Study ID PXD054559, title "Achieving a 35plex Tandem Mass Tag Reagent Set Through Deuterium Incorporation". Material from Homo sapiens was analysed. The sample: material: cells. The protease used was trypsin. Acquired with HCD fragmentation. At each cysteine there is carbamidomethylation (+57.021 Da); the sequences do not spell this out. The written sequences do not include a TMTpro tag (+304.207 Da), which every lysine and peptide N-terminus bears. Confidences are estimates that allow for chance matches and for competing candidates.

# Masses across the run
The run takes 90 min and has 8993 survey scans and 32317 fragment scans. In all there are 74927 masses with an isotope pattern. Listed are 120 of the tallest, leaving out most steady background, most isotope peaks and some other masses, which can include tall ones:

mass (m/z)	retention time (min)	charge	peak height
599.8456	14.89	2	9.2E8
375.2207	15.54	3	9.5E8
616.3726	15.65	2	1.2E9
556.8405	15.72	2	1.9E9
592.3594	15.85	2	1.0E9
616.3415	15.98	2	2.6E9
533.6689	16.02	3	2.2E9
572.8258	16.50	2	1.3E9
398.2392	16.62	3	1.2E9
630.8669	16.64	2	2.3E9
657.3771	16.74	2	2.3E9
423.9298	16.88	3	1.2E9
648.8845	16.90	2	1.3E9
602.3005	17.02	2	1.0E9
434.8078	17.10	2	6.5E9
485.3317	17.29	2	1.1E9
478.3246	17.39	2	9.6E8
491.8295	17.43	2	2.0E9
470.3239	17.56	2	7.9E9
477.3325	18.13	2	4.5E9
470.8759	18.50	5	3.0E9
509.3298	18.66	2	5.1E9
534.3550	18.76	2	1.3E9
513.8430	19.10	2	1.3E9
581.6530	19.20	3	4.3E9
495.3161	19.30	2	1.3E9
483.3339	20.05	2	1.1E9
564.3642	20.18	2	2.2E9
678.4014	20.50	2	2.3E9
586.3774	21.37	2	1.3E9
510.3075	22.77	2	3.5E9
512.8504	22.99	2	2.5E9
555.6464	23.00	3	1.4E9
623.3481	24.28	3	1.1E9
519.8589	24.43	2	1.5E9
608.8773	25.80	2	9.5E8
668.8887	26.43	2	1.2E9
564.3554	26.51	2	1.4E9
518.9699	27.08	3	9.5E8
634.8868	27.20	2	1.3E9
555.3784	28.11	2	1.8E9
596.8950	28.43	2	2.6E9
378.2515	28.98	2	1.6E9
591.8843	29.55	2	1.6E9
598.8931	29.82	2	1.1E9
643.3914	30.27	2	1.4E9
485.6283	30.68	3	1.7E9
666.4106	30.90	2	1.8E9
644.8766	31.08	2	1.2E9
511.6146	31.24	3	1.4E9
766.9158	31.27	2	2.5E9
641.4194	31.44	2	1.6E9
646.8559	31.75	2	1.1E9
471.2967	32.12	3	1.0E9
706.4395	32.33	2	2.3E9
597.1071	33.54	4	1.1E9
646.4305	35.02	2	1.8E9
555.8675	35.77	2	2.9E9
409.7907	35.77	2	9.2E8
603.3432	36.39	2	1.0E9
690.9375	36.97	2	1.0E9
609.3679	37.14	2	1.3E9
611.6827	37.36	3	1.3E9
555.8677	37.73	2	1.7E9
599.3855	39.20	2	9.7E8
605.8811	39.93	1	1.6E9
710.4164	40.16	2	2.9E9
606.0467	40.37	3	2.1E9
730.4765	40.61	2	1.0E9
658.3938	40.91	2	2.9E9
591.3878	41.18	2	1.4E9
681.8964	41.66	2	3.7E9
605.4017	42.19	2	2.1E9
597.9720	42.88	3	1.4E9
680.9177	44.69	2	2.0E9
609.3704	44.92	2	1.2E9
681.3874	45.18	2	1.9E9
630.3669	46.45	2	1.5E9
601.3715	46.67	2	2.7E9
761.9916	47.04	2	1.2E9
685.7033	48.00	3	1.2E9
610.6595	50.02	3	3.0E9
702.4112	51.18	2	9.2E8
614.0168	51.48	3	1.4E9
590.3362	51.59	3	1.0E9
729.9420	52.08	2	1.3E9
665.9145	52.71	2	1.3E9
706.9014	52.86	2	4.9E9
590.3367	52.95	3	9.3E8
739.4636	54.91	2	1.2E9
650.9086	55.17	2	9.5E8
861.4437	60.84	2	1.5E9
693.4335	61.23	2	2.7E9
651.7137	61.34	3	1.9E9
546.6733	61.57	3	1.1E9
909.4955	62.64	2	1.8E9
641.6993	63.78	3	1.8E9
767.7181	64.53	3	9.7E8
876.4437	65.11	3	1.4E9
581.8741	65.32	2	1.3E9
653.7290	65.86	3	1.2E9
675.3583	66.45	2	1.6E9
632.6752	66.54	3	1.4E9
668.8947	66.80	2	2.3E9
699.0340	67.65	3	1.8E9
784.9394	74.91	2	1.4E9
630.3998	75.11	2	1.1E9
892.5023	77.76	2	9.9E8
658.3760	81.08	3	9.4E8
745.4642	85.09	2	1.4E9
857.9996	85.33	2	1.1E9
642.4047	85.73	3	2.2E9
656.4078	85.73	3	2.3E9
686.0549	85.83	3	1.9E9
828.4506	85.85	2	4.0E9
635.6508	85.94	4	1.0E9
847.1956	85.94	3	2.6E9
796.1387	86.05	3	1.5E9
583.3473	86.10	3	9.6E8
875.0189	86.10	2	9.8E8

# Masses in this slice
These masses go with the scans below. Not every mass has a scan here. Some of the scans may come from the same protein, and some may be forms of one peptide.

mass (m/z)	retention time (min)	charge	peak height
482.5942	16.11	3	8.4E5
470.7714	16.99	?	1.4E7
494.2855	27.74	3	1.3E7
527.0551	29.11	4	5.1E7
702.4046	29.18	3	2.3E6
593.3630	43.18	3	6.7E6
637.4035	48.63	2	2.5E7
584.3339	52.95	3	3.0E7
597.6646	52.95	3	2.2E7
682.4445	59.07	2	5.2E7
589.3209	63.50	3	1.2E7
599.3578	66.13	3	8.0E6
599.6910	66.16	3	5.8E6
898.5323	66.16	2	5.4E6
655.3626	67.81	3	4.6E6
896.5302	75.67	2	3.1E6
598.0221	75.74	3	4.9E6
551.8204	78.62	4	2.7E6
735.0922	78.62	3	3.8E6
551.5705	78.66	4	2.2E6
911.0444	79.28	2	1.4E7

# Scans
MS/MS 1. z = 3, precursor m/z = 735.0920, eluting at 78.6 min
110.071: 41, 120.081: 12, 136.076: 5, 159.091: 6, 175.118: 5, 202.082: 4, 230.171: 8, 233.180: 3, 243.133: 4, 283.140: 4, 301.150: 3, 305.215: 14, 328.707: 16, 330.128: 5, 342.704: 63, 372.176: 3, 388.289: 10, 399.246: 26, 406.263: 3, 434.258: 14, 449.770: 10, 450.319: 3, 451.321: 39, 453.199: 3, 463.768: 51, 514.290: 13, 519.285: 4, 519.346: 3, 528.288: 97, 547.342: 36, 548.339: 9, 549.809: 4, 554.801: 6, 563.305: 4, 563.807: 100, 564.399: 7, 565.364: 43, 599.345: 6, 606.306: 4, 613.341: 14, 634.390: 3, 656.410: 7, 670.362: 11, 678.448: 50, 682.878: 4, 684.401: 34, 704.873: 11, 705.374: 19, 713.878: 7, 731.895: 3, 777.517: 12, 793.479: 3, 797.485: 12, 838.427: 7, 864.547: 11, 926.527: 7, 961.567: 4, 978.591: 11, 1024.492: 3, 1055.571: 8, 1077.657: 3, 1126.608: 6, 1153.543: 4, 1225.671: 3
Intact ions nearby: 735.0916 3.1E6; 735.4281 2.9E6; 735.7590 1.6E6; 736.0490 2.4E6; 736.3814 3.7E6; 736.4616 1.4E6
Likeliest peptide: ELHLEEAVNSVLNK [0.99]
From: Very large A-kinase anchor protein (CRYBG3, Q68DQ2)
Matched peaks: y1 451.321; y2 565.364; y3 678.448; y4 777.517; y5 864.547; y6 978.591; y7 1077.657; b1 434.258; b2 547.342; b3 684.401; b3++ 342.704; b4 797.485; b4++ 399.246; b5 926.527; b5++ 463.768; b6 1055.571; b6++ 528.288; b7 1126.608; b7++ 563.807; b8 1225.671; b8++ 613.341; b9++ 670.362; b10++ 713.878; y2-NH3 548.339; y6-NH3 961.567; b6-H2O++ 519.285; b7-H2O++ 554.801; b10-H2O++ 704.873; a1 406.263; a2 519.346; a3 656.410; internal NS 202.082; internal LE 243.133; internal VNS-H2O 283.140; internal VNS 301.150; internal EEA 330.128; internal LEE 372.176; immonium H 110.071; intact tag 305.215

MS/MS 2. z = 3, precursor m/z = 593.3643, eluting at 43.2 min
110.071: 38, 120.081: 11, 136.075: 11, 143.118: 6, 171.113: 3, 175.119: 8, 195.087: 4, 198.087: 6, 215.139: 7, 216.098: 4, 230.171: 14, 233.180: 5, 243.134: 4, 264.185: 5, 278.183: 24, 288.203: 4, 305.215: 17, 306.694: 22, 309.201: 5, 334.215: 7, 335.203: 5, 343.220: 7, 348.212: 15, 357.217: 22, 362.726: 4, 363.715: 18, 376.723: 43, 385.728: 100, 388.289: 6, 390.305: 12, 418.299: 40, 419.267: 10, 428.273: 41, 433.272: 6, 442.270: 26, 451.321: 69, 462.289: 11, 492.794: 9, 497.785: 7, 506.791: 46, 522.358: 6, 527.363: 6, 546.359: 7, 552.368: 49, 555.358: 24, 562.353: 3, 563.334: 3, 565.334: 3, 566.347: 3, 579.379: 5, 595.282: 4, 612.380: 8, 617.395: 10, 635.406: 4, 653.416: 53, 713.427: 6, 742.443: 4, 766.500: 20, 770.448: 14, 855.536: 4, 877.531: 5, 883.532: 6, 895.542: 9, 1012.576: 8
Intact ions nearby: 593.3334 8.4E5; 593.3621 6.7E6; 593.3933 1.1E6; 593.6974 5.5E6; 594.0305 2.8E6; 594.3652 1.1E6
Likeliest peptide: IHGTGLELTTK [0.90]
From: Very large A-kinase anchor protein (CRYBG3, Q68DQ2)
Matched peaks: y1 451.321; y2 552.368; y3 653.416; y4 766.500; y5 895.542; b1 418.299; b2 555.358; b2++ 278.183; b3 612.380; b3++ 306.694; b4 713.427; b4++ 357.217; b5 770.448; b5++ 385.728; b6 883.532; b6++ 442.270; b7 1012.576; b7++ 506.791; b8++ 563.334; y3-H2O 635.406; y5-H2O 877.531; b4-H2O++ 348.212; b5-H2O++ 376.723; b7-H2O++ 497.785; a1 390.305; a2 527.363; a6 855.536; internal GL-CO 143.118; internal GL 171.113; internal HG 195.087; internal GTG-H2O 198.087; internal LT 215.139; internal GTG 216.098; internal LE 243.134; immonium H 110.071; intact tag 305.215

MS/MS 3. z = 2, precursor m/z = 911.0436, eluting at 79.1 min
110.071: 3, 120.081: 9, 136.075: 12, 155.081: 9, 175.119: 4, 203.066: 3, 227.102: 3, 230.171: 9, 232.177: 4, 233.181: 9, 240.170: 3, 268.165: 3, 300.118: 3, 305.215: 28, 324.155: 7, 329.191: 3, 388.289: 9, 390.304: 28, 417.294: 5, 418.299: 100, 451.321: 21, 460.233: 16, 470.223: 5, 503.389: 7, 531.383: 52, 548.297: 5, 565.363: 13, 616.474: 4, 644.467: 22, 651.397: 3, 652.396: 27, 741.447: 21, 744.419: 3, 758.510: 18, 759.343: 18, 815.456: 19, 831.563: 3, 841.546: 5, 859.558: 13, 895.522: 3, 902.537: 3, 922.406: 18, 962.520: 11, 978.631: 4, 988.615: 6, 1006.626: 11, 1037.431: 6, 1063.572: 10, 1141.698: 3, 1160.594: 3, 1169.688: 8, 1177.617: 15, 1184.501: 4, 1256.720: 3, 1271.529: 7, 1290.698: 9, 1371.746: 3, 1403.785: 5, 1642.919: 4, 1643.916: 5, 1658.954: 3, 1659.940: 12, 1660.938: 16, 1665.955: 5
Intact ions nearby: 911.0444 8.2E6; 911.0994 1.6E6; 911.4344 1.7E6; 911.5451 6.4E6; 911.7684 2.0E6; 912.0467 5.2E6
Likeliest peptide: LIINTFYSNK [0.99]
From: Heat shock protein HSP 90-beta (HSP90AB1, P08238) (or a close relative)
Matched peaks: y1 451.321; y2 565.363; y3 652.396; y4 815.456; y5 962.520; y6 1063.572; y7 1177.617; y8 1290.698; y9 1403.785; b1 418.299; b2 531.383; b3 644.467; b4 758.510; b5 859.558; b6 1006.626; b7 1169.688; b8 1256.720; y7-NH3 1160.594; b5-H2O 841.546; b6-H2O 988.615; a1 390.304; a2 503.389; a3 616.474; a5 831.563; a6 978.631; a7 1141.698; precursor-NH3++ 902.537; immonium F 120.081; immonium Y 136.075; intact tag 305.215

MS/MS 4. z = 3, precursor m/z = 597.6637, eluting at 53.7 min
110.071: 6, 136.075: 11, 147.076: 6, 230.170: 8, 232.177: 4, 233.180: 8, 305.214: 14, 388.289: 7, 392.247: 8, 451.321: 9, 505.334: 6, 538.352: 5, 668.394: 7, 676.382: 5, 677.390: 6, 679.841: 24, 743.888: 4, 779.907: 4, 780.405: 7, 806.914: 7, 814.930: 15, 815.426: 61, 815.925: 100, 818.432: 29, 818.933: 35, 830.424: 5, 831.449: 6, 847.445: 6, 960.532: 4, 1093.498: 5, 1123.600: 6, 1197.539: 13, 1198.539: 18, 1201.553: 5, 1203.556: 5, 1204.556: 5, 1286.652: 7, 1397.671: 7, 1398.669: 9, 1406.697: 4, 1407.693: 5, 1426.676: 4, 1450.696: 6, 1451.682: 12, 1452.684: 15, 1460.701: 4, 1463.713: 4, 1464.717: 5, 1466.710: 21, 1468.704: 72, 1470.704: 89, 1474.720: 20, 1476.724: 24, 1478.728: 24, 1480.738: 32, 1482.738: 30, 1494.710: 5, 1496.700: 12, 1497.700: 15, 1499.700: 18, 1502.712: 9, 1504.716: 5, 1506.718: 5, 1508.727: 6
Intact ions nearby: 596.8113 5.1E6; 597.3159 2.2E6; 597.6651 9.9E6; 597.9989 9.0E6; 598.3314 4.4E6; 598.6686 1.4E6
Likeliest peptide: SIYYITGESK and a sodium ion in place of a proton (+21.982 Da), position not fixed by the fragments [0.40]
From: Heat shock protein HSP 90-beta (HSP90AB1, P08238) (or a close relative), if the peptide is right
Matched peaks: y1 451.321; y2 538.352; y5 847.445; y6 960.532; y7 1123.600; y8 1286.652; b1 392.247; b2 505.334; b3 668.394; y5-NH3 830.424; immonium Y 136.075; intact tag 305.214

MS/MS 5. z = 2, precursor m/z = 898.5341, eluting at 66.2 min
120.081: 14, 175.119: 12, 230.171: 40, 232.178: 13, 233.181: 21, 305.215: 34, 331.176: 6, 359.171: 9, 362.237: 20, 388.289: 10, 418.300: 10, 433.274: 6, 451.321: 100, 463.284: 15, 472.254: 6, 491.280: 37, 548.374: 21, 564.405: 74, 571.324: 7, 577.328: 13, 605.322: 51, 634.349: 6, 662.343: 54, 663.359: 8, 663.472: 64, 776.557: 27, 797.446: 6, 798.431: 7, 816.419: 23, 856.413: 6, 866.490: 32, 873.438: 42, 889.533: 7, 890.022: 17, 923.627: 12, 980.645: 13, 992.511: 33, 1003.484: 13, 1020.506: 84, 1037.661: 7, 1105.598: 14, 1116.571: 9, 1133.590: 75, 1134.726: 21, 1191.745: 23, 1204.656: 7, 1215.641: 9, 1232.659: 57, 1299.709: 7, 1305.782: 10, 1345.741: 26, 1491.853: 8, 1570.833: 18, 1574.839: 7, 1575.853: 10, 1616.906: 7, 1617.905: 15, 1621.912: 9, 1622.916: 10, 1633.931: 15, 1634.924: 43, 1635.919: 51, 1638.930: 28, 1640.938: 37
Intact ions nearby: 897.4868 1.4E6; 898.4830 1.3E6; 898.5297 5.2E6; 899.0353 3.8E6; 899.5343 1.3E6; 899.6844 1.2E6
Likeliest peptide: GENGPGGFIVLK [0.99]
From: StAR-related lipid transfer protein 3 (STARD3, Q14849)
Matched peaks: y1 451.321; y2 564.405; y3 663.472; y4 776.557; y5 923.627; y6 980.645; y7 1037.661; y8 1134.726; y9 1191.745; y10 1305.782; b1 362.237; b2 491.280; b3 605.322; b4 662.343; b6 816.419; b7 873.438; b8 1020.506; b9 1133.590; b10 1232.659; b11 1345.741; b7-NH3 856.413; b8-NH3 1003.484; b9-NH3 1116.571; b10-NH3 1215.641; a2 463.284; a3 577.328; a4 634.349; a8 992.511; a9 1105.598; precursor-H2O++ 889.533; precursor-NH3++ 890.022; internal PGGF 359.171; internal PGGFI 472.254; internal PGGFIV 571.324; immonium F 120.081; intact tag 305.215

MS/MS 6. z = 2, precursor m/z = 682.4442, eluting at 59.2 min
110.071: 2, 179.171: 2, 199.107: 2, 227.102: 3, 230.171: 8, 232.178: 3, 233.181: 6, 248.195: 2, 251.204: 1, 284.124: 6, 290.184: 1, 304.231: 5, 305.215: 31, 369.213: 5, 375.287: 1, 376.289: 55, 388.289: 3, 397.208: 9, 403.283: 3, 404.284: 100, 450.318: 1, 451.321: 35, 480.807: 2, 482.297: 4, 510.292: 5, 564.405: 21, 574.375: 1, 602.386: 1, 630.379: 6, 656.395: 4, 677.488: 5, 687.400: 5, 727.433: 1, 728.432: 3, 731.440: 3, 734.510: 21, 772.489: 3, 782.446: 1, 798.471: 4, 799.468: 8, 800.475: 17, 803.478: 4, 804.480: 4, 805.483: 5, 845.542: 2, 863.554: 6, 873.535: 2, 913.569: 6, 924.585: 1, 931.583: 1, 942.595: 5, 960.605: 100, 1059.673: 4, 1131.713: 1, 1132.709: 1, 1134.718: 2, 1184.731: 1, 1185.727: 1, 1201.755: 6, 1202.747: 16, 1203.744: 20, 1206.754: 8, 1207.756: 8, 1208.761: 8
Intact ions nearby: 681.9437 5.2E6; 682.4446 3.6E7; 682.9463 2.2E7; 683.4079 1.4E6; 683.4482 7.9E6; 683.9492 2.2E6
Likeliest peptide: VPEGLLK [0.98]
From: Threonylcarbamoyl-AMP synthase (YRDC, Q86U90)
Matched peaks: y1 451.321; y2 564.405; y3 677.488; y4 734.510; y5 863.554; y6 960.605; y6++ 480.807; b1 404.284; b3 630.379; b4 687.400; b6 913.569; y5-H2O 845.542; y6-H2O 942.595; a1 376.289; a3 602.386; internal PE-CO 199.107; internal PE 227.102; internal PEG 284.124; internal PEGL 397.208; internal PEGLL 510.292; intact tag 305.215

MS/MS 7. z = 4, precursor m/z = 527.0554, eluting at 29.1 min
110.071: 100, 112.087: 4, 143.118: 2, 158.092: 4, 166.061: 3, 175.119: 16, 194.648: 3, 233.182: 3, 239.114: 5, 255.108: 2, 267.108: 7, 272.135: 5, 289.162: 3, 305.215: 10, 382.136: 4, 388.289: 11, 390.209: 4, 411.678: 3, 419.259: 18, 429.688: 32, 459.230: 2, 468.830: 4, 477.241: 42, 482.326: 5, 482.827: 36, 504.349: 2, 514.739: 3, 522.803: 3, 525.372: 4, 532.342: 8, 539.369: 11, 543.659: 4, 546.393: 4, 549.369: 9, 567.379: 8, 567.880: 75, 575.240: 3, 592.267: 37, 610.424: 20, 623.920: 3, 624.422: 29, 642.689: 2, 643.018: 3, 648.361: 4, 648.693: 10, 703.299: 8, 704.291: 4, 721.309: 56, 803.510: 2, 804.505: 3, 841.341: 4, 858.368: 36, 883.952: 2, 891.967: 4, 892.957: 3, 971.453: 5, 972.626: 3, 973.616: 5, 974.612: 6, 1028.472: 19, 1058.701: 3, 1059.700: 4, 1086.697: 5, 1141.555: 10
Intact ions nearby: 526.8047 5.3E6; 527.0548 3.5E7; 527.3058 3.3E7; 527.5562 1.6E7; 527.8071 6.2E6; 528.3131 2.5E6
Likeliest peptide: NLKLGIHEDSTNR [0.99]
From: Heat shock protein HSP 90-beta (HSP90AB1, P08238)
Matched peaks: y1 175.119; y2 289.162; y3 390.209; y4 477.241; y5 592.267; y6 721.309; y7 858.368; y7++ 429.688; y8 971.453; y9 1028.472; y9++ 514.739; y10 1141.555; b1 419.259; b2 532.342; b3++ 482.827; b4++ 539.369; b5++ 567.880; b6++ 624.422; b9+++ 543.659; y1-NH3 158.092; y2-NH3 272.135; y4-H2O 459.230; y5-NH3 575.240; y6-H2O 703.299; y6-NH3 704.291; y7-NH3 841.341; a2 504.349; precursor-NH3++++ 522.803; internal HE-CO 239.114; internal HE 267.108; internal HED 382.136; internal LK 546.393; immonium H 110.071; immonium R-NH3 112.087; intact tag 305.215

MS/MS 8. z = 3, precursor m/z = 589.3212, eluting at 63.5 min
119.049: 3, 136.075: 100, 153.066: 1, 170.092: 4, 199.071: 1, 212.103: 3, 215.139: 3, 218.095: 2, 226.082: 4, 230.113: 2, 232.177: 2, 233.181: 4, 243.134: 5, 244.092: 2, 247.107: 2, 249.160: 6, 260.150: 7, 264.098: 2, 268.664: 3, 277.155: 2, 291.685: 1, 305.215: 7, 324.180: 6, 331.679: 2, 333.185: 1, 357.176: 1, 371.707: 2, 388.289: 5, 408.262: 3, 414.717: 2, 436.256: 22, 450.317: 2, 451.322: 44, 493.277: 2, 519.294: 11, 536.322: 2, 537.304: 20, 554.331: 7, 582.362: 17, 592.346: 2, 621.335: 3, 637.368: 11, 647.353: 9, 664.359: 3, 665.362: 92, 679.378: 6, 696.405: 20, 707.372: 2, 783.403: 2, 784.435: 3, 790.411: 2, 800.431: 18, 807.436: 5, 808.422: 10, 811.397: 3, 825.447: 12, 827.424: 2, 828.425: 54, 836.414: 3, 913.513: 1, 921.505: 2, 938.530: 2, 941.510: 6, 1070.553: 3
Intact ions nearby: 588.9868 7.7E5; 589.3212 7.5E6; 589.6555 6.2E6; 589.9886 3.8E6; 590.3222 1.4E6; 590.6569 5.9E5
Likeliest peptide: MTQYLENMK [0.99]
From: NADH-cytochrome b5 reductase 2 (CYB5R2, Q6BCY4)
Matched peaks: y1 451.322; y2 582.362; y2++ 291.685; y3 696.405; y4 825.447; y5 938.530; b1 436.256; b2 537.304; b3 665.362; b4 828.425; b5 941.510; b6 1070.553; y3-NH3 679.378; y4-H2O 807.436; y4-NH3 808.422; y5-NH3 921.505; b2-H2O 519.294; b3-H2O 647.353; b4-NH3 811.397; a1 408.262; a3 637.368; a4 800.431; a5 913.513; internal TQ-H2O 212.103; internal LE-CO 215.139; internal EN-H2O 226.082; internal TQ 230.113; internal LE 243.134; internal EN 244.092; internal YL-CO 249.160; internal YL 277.155; internal LEN 357.176; immonium Y 136.075; intact tag 305.215

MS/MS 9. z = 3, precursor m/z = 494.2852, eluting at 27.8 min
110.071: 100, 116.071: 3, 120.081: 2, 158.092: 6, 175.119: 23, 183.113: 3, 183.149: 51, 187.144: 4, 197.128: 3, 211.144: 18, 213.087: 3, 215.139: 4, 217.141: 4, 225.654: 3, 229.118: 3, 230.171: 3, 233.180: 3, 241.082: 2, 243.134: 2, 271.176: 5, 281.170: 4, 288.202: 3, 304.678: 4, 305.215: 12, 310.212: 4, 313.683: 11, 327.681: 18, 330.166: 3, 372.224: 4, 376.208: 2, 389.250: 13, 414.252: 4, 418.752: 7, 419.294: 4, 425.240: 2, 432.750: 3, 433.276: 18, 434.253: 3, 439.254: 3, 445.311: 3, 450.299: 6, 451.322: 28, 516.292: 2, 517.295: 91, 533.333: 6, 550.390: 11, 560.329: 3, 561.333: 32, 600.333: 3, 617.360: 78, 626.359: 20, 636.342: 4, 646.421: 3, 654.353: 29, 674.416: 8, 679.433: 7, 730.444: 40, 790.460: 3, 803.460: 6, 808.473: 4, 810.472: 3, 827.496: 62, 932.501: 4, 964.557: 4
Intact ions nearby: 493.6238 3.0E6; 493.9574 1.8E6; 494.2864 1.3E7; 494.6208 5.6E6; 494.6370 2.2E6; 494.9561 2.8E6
Likeliest peptide: PDHPIVETLR [0.99]
From: Heat shock protein HSP 90-beta (HSP90AB1, P08238)
Matched peaks: y1 175.119; y2 288.202; y3 389.250; y5 617.360; y6 730.444; y7 827.496; y7++ 414.252; y8 964.557; b2 517.295; b3 654.353; b3++ 327.681; b4++ 376.208; b5++ 432.750; y1-NH3 158.092; y2-NH3 271.176; y3-NH3 372.224; y5-NH3 600.333; y7-NH3 810.472; b3-H2O 636.342; a3 626.359; internal PI-CO 183.149; internal TL-CO 187.144; internal TL-H2O 197.128; internal PI 211.144; internal TL 215.139; internal VE 229.118; internal PIV 310.212; internal VET 330.166; internal PIVE 439.254; immonium H 110.071; intact tag 305.215

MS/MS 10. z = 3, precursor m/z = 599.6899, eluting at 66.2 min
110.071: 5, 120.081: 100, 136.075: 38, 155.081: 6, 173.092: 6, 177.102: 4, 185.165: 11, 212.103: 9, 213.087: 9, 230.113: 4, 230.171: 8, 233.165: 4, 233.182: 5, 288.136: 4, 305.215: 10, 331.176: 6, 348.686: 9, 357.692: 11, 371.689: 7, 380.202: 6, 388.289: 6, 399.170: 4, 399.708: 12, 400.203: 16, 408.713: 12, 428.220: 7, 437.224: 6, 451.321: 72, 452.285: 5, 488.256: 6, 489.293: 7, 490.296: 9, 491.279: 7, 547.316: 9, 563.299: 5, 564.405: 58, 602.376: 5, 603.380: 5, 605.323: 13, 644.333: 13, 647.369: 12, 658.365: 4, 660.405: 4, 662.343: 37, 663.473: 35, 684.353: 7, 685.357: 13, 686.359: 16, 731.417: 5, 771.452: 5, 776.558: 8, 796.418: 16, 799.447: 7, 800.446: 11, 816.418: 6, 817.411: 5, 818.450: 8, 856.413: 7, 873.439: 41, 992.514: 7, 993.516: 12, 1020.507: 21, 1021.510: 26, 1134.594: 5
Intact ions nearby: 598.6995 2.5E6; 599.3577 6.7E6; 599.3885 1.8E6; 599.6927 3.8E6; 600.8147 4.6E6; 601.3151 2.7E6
Likeliest peptide: GENGPGGFIVLK picked at isotope +1 [0.99]
From: StAR-related lipid transfer protein 3 (STARD3, Q14849)
Matched peaks: y1 451.321; y2 564.405; y3 663.473; y4 776.558; b2 491.279; b3 605.323; b4 662.343; b6 816.418; b7 873.439; b8 1020.507; b4-H2O 644.333; b7-NH3 856.413; a8 992.514; internal GP 155.081; internal GPG 212.103; immonium F 120.081; intact tag 305.215; a8 isotope 993.516; b8 isotope 1021.510

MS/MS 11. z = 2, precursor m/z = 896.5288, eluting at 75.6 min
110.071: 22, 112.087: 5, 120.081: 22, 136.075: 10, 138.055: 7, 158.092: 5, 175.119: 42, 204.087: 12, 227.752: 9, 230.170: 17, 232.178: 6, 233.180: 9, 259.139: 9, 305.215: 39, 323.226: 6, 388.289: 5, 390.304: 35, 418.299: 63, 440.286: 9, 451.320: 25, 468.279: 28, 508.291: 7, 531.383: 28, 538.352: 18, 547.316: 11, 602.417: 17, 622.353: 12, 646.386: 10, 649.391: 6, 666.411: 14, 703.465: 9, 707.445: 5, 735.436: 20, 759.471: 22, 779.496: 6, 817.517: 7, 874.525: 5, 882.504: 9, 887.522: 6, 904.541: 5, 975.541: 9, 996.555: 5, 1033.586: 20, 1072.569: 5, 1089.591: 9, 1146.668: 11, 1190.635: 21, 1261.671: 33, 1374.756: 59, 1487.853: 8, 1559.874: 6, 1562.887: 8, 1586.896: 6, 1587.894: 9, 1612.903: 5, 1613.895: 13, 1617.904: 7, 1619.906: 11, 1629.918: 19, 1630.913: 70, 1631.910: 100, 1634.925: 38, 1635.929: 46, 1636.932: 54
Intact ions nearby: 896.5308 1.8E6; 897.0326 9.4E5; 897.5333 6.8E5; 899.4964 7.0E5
Likeliest peptide: ILATNSELVGTLTR [0.99]
From: Transcription initiation factor TFIID subunit 4 (TAF4, O00268)
Matched peaks: y1 175.119; y5 547.316; y6 646.386; y7 759.471; y9 975.541; y10 1089.591; y11 1190.635; y12 1261.671; y13 1374.756; b1 418.299; b2 531.383; b3 602.417; b4 703.465; b6 904.541; b7 1033.586; b8 1146.668; y1-NH3 158.092; y2-NH3 259.139; y10-NH3 1072.569; a1 390.304; precursor-H2O++ 887.522; immonium R-NH3 112.087; intact tag 305.215

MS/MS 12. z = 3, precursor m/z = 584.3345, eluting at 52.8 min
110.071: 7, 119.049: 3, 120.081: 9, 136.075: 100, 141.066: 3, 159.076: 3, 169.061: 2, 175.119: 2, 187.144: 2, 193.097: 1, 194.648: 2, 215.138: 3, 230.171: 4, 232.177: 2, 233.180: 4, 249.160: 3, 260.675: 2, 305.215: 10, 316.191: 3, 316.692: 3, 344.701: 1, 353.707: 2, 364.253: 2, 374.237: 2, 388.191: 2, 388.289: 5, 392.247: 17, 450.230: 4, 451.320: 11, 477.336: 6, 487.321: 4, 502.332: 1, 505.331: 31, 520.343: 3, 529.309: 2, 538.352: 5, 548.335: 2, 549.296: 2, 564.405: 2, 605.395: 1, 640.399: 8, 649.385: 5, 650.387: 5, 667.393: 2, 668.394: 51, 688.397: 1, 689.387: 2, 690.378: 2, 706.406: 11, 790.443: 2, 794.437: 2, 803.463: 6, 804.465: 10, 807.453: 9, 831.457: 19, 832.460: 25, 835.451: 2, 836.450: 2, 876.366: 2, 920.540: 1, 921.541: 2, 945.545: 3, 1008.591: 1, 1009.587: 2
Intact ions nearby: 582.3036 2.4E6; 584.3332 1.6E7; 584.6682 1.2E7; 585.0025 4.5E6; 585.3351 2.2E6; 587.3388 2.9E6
Likeliest peptide: not identified

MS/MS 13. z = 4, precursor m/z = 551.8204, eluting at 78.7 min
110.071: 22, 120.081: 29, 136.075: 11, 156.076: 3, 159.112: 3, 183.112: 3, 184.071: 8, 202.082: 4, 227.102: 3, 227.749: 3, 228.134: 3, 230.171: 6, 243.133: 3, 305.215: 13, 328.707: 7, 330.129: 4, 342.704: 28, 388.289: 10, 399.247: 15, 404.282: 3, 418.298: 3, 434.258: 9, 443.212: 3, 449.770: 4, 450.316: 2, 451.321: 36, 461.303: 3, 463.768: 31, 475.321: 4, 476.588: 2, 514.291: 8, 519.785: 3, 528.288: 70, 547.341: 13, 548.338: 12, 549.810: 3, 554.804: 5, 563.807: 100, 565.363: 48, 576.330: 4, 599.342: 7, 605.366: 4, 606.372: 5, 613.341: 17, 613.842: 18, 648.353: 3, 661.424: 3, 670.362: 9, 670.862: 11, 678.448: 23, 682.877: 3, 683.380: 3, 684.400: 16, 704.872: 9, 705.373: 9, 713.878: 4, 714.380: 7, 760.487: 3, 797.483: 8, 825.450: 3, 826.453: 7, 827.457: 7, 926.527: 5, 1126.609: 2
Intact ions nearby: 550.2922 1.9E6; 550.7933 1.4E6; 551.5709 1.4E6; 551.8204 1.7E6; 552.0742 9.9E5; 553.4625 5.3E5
Likeliest peptide: ELHLEEAVNSVLNK picked at isotope +1 [0.99]
From: Very large A-kinase anchor protein (CRYBG3, Q68DQ2)
Matched peaks: y1 451.321; y2 565.363; y3 678.448; b1 434.258; b2 547.341; b3 684.400; b3++ 342.704; b4 797.483; b4++ 399.247; b5 926.527; b5++ 463.768; b6++ 528.288; b7 1126.609; b7++ 563.807; b8++ 613.341; b9++ 670.362; b10++ 713.878; y2-NH3 548.338; y3-NH3 661.424; y4-NH3 760.487; b7-H2O++ 554.804; b10-H2O++ 704.872; internal NS-H2O 184.071; internal NS 202.082; internal LN 228.134; internal LE 243.133; internal EEA 330.129; internal LEEA 443.212; immonium H 110.071; intact tag 305.215; b8++ isotope 613.842; b9++ isotope 670.862; b10-H2O++ isotope 705.373; b10++ isotope 714.380

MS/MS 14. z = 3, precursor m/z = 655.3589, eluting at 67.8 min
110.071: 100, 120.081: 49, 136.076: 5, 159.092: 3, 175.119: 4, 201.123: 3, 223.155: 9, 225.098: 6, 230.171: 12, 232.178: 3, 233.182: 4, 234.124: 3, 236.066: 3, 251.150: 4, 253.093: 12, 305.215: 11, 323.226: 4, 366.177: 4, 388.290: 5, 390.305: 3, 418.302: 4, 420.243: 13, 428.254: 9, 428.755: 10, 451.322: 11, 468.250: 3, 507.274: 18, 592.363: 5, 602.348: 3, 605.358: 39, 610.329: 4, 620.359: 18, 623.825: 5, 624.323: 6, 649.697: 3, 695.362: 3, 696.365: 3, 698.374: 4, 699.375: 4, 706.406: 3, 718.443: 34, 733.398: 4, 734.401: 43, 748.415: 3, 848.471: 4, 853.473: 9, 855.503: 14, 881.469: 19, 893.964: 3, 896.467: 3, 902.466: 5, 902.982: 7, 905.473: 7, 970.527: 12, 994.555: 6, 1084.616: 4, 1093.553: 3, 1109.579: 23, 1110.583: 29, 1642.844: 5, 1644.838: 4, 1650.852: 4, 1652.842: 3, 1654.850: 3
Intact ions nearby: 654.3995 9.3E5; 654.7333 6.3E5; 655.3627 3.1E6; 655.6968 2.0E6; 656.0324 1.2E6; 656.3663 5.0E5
Likeliest peptide: DSINFLDHIN[Ammonia-loss]GK [0.40]
From: Zinc finger matrin-type protein 2 (ZMAT2, Q96NC0), if the peptide is right
Matched peaks: y1 451.322; y3 605.358; y4 718.443; y5 855.503; y5++ 428.254; y6 970.527; b1 420.243; b2 507.274; b3 620.359; b4 734.401; b5 881.469; b6 994.555; b7 1109.579; b8++ 623.825; b3-H2O 602.348; a3 592.363; a4 706.406; a5 853.473; internal SI 201.123; internal HI-CO 223.155; internal DH-CO 225.098; internal HI 251.150; internal DH 253.093; internal LDH 366.177; immonium H 110.071; immonium F 120.081; intact tag 305.215; y5++ isotope 428.755; b8++ isotope 624.323; b7 isotope 1110.583

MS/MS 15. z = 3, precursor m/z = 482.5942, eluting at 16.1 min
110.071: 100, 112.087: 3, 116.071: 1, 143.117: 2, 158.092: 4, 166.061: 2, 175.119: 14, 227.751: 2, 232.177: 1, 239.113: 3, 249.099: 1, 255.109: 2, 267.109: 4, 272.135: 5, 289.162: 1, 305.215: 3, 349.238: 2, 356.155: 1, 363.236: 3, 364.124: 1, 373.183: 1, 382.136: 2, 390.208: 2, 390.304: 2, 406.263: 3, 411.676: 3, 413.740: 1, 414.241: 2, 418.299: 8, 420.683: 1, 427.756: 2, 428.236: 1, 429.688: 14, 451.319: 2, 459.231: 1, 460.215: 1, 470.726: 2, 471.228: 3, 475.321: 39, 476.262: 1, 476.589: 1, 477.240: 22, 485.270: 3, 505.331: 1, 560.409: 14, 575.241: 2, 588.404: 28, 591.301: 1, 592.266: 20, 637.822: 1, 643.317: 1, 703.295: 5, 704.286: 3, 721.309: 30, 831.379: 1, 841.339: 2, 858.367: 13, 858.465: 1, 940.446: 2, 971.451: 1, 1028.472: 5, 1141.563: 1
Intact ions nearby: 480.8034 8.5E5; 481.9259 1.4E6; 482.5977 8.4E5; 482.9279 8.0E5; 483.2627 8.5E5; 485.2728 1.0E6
Against scan 7, the neutral mass is about 659.43 Da lighter. The peaks in common include that scan's y3, y4, y5, y6, y7, y7++, y8 and y9.
Likeliest peptide: LGIHEDSTNR [0.99]
From: Heat shock protein HSP 90-beta (HSP90AB1, P08238)
Matched peaks: y1 175.119; y2 289.162; y3 390.208; y4 477.240; y5 592.266; y6 721.309; y7 858.367; y7++ 429.688; y8 971.451; y9 1028.472; b1 418.299; b2 475.321; b3 588.404; b4++ 363.236; b5++ 427.756; b6++ 485.270; y1-NH3 158.092; y2-NH3 272.135; y3-NH3 373.183; y4-H2O 459.231; y4-NH3 460.215; y5-NH3 575.241; y6-H2O 703.295; y6-NH3 704.286; y7-NH3 841.339; y7-H2O++ 420.683; b6-H2O++ 476.262; a1 390.304; a3 560.409; precursor-H2O+++ 476.589; internal HE-CO 239.113; internal HE-H2O 249.099; internal HE 267.109; internal HED-H2O 364.124; internal HED 382.136; immonium H 110.071; immonium R-NH3 112.087; intact tag 305.215

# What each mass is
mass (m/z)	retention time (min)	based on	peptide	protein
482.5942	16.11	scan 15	LGIHEDSTNR	HSP90AB1
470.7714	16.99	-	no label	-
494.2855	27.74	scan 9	PDHPIVETLR	HSP90AB1
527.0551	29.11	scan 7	NLKLGIHEDSTNR	HSP90AB1
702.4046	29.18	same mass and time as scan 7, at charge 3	NLKLGIHEDSTNR	HSP90AB1
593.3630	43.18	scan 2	IHGTGLELTTK	CRYBG3
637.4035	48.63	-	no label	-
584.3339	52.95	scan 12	no label	-
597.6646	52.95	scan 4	SIYYITGESK plus a sodium ion in place of a proton (+21.982 Da), site not determined (only a guess)	HSP90AB1 (or a close relative), if the peptide is right
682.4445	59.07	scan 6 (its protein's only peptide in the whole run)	VPEGLLK	YRDC (rests on one peptide)
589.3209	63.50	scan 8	MTQYLENMK	CYB5R2
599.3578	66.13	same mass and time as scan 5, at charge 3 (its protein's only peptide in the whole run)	GENGPGGFIVLK	STARD3 (rests on one peptide)
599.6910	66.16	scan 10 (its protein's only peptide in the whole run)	GENGPGGFIVLK picked at isotope +1	STARD3 (rests on one peptide)
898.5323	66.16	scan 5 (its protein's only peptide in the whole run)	GENGPGGFIVLK	STARD3 (rests on one peptide)
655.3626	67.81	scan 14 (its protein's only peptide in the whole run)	DSINFLDHIN[Ammonia-loss]GK (only a guess)	ZMAT2, if the peptide is right (rests on one peptide)
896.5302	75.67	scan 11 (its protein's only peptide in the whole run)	ILATNSELVGTLTR	TAF4 (rests on one peptide)
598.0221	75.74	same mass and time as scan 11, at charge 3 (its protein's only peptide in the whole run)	ILATNSELVGTLTR	TAF4 (rests on one peptide)
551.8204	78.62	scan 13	ELHLEEAVNSVLNK picked at isotope +1	CRYBG3
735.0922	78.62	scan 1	ELHLEEAVNSVLNK	CRYBG3
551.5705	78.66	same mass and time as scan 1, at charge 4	ELHLEEAVNSVLNK	CRYBG3
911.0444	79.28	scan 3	LIINTFYSNK	HSP90AB1 (or a close relative)

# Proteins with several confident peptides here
- Scans 1, 2 and 13: 2 peptides of Very large A-kinase anchor protein (CRYBG3, Q68DQ2). These scans cover residues 1872-1882 and 2766-2779 of its 2970 residues.
- Scans 3, 7, 9 and 15: 4 peptides of Heat shock protein HSP 90-beta (HSP90AB1, P08238). These scans cover residues 27-36, 436-448 and 630-639 of its 724 residues. 1 of the peptides could also come from a close relative. Scan 4 may belong here too.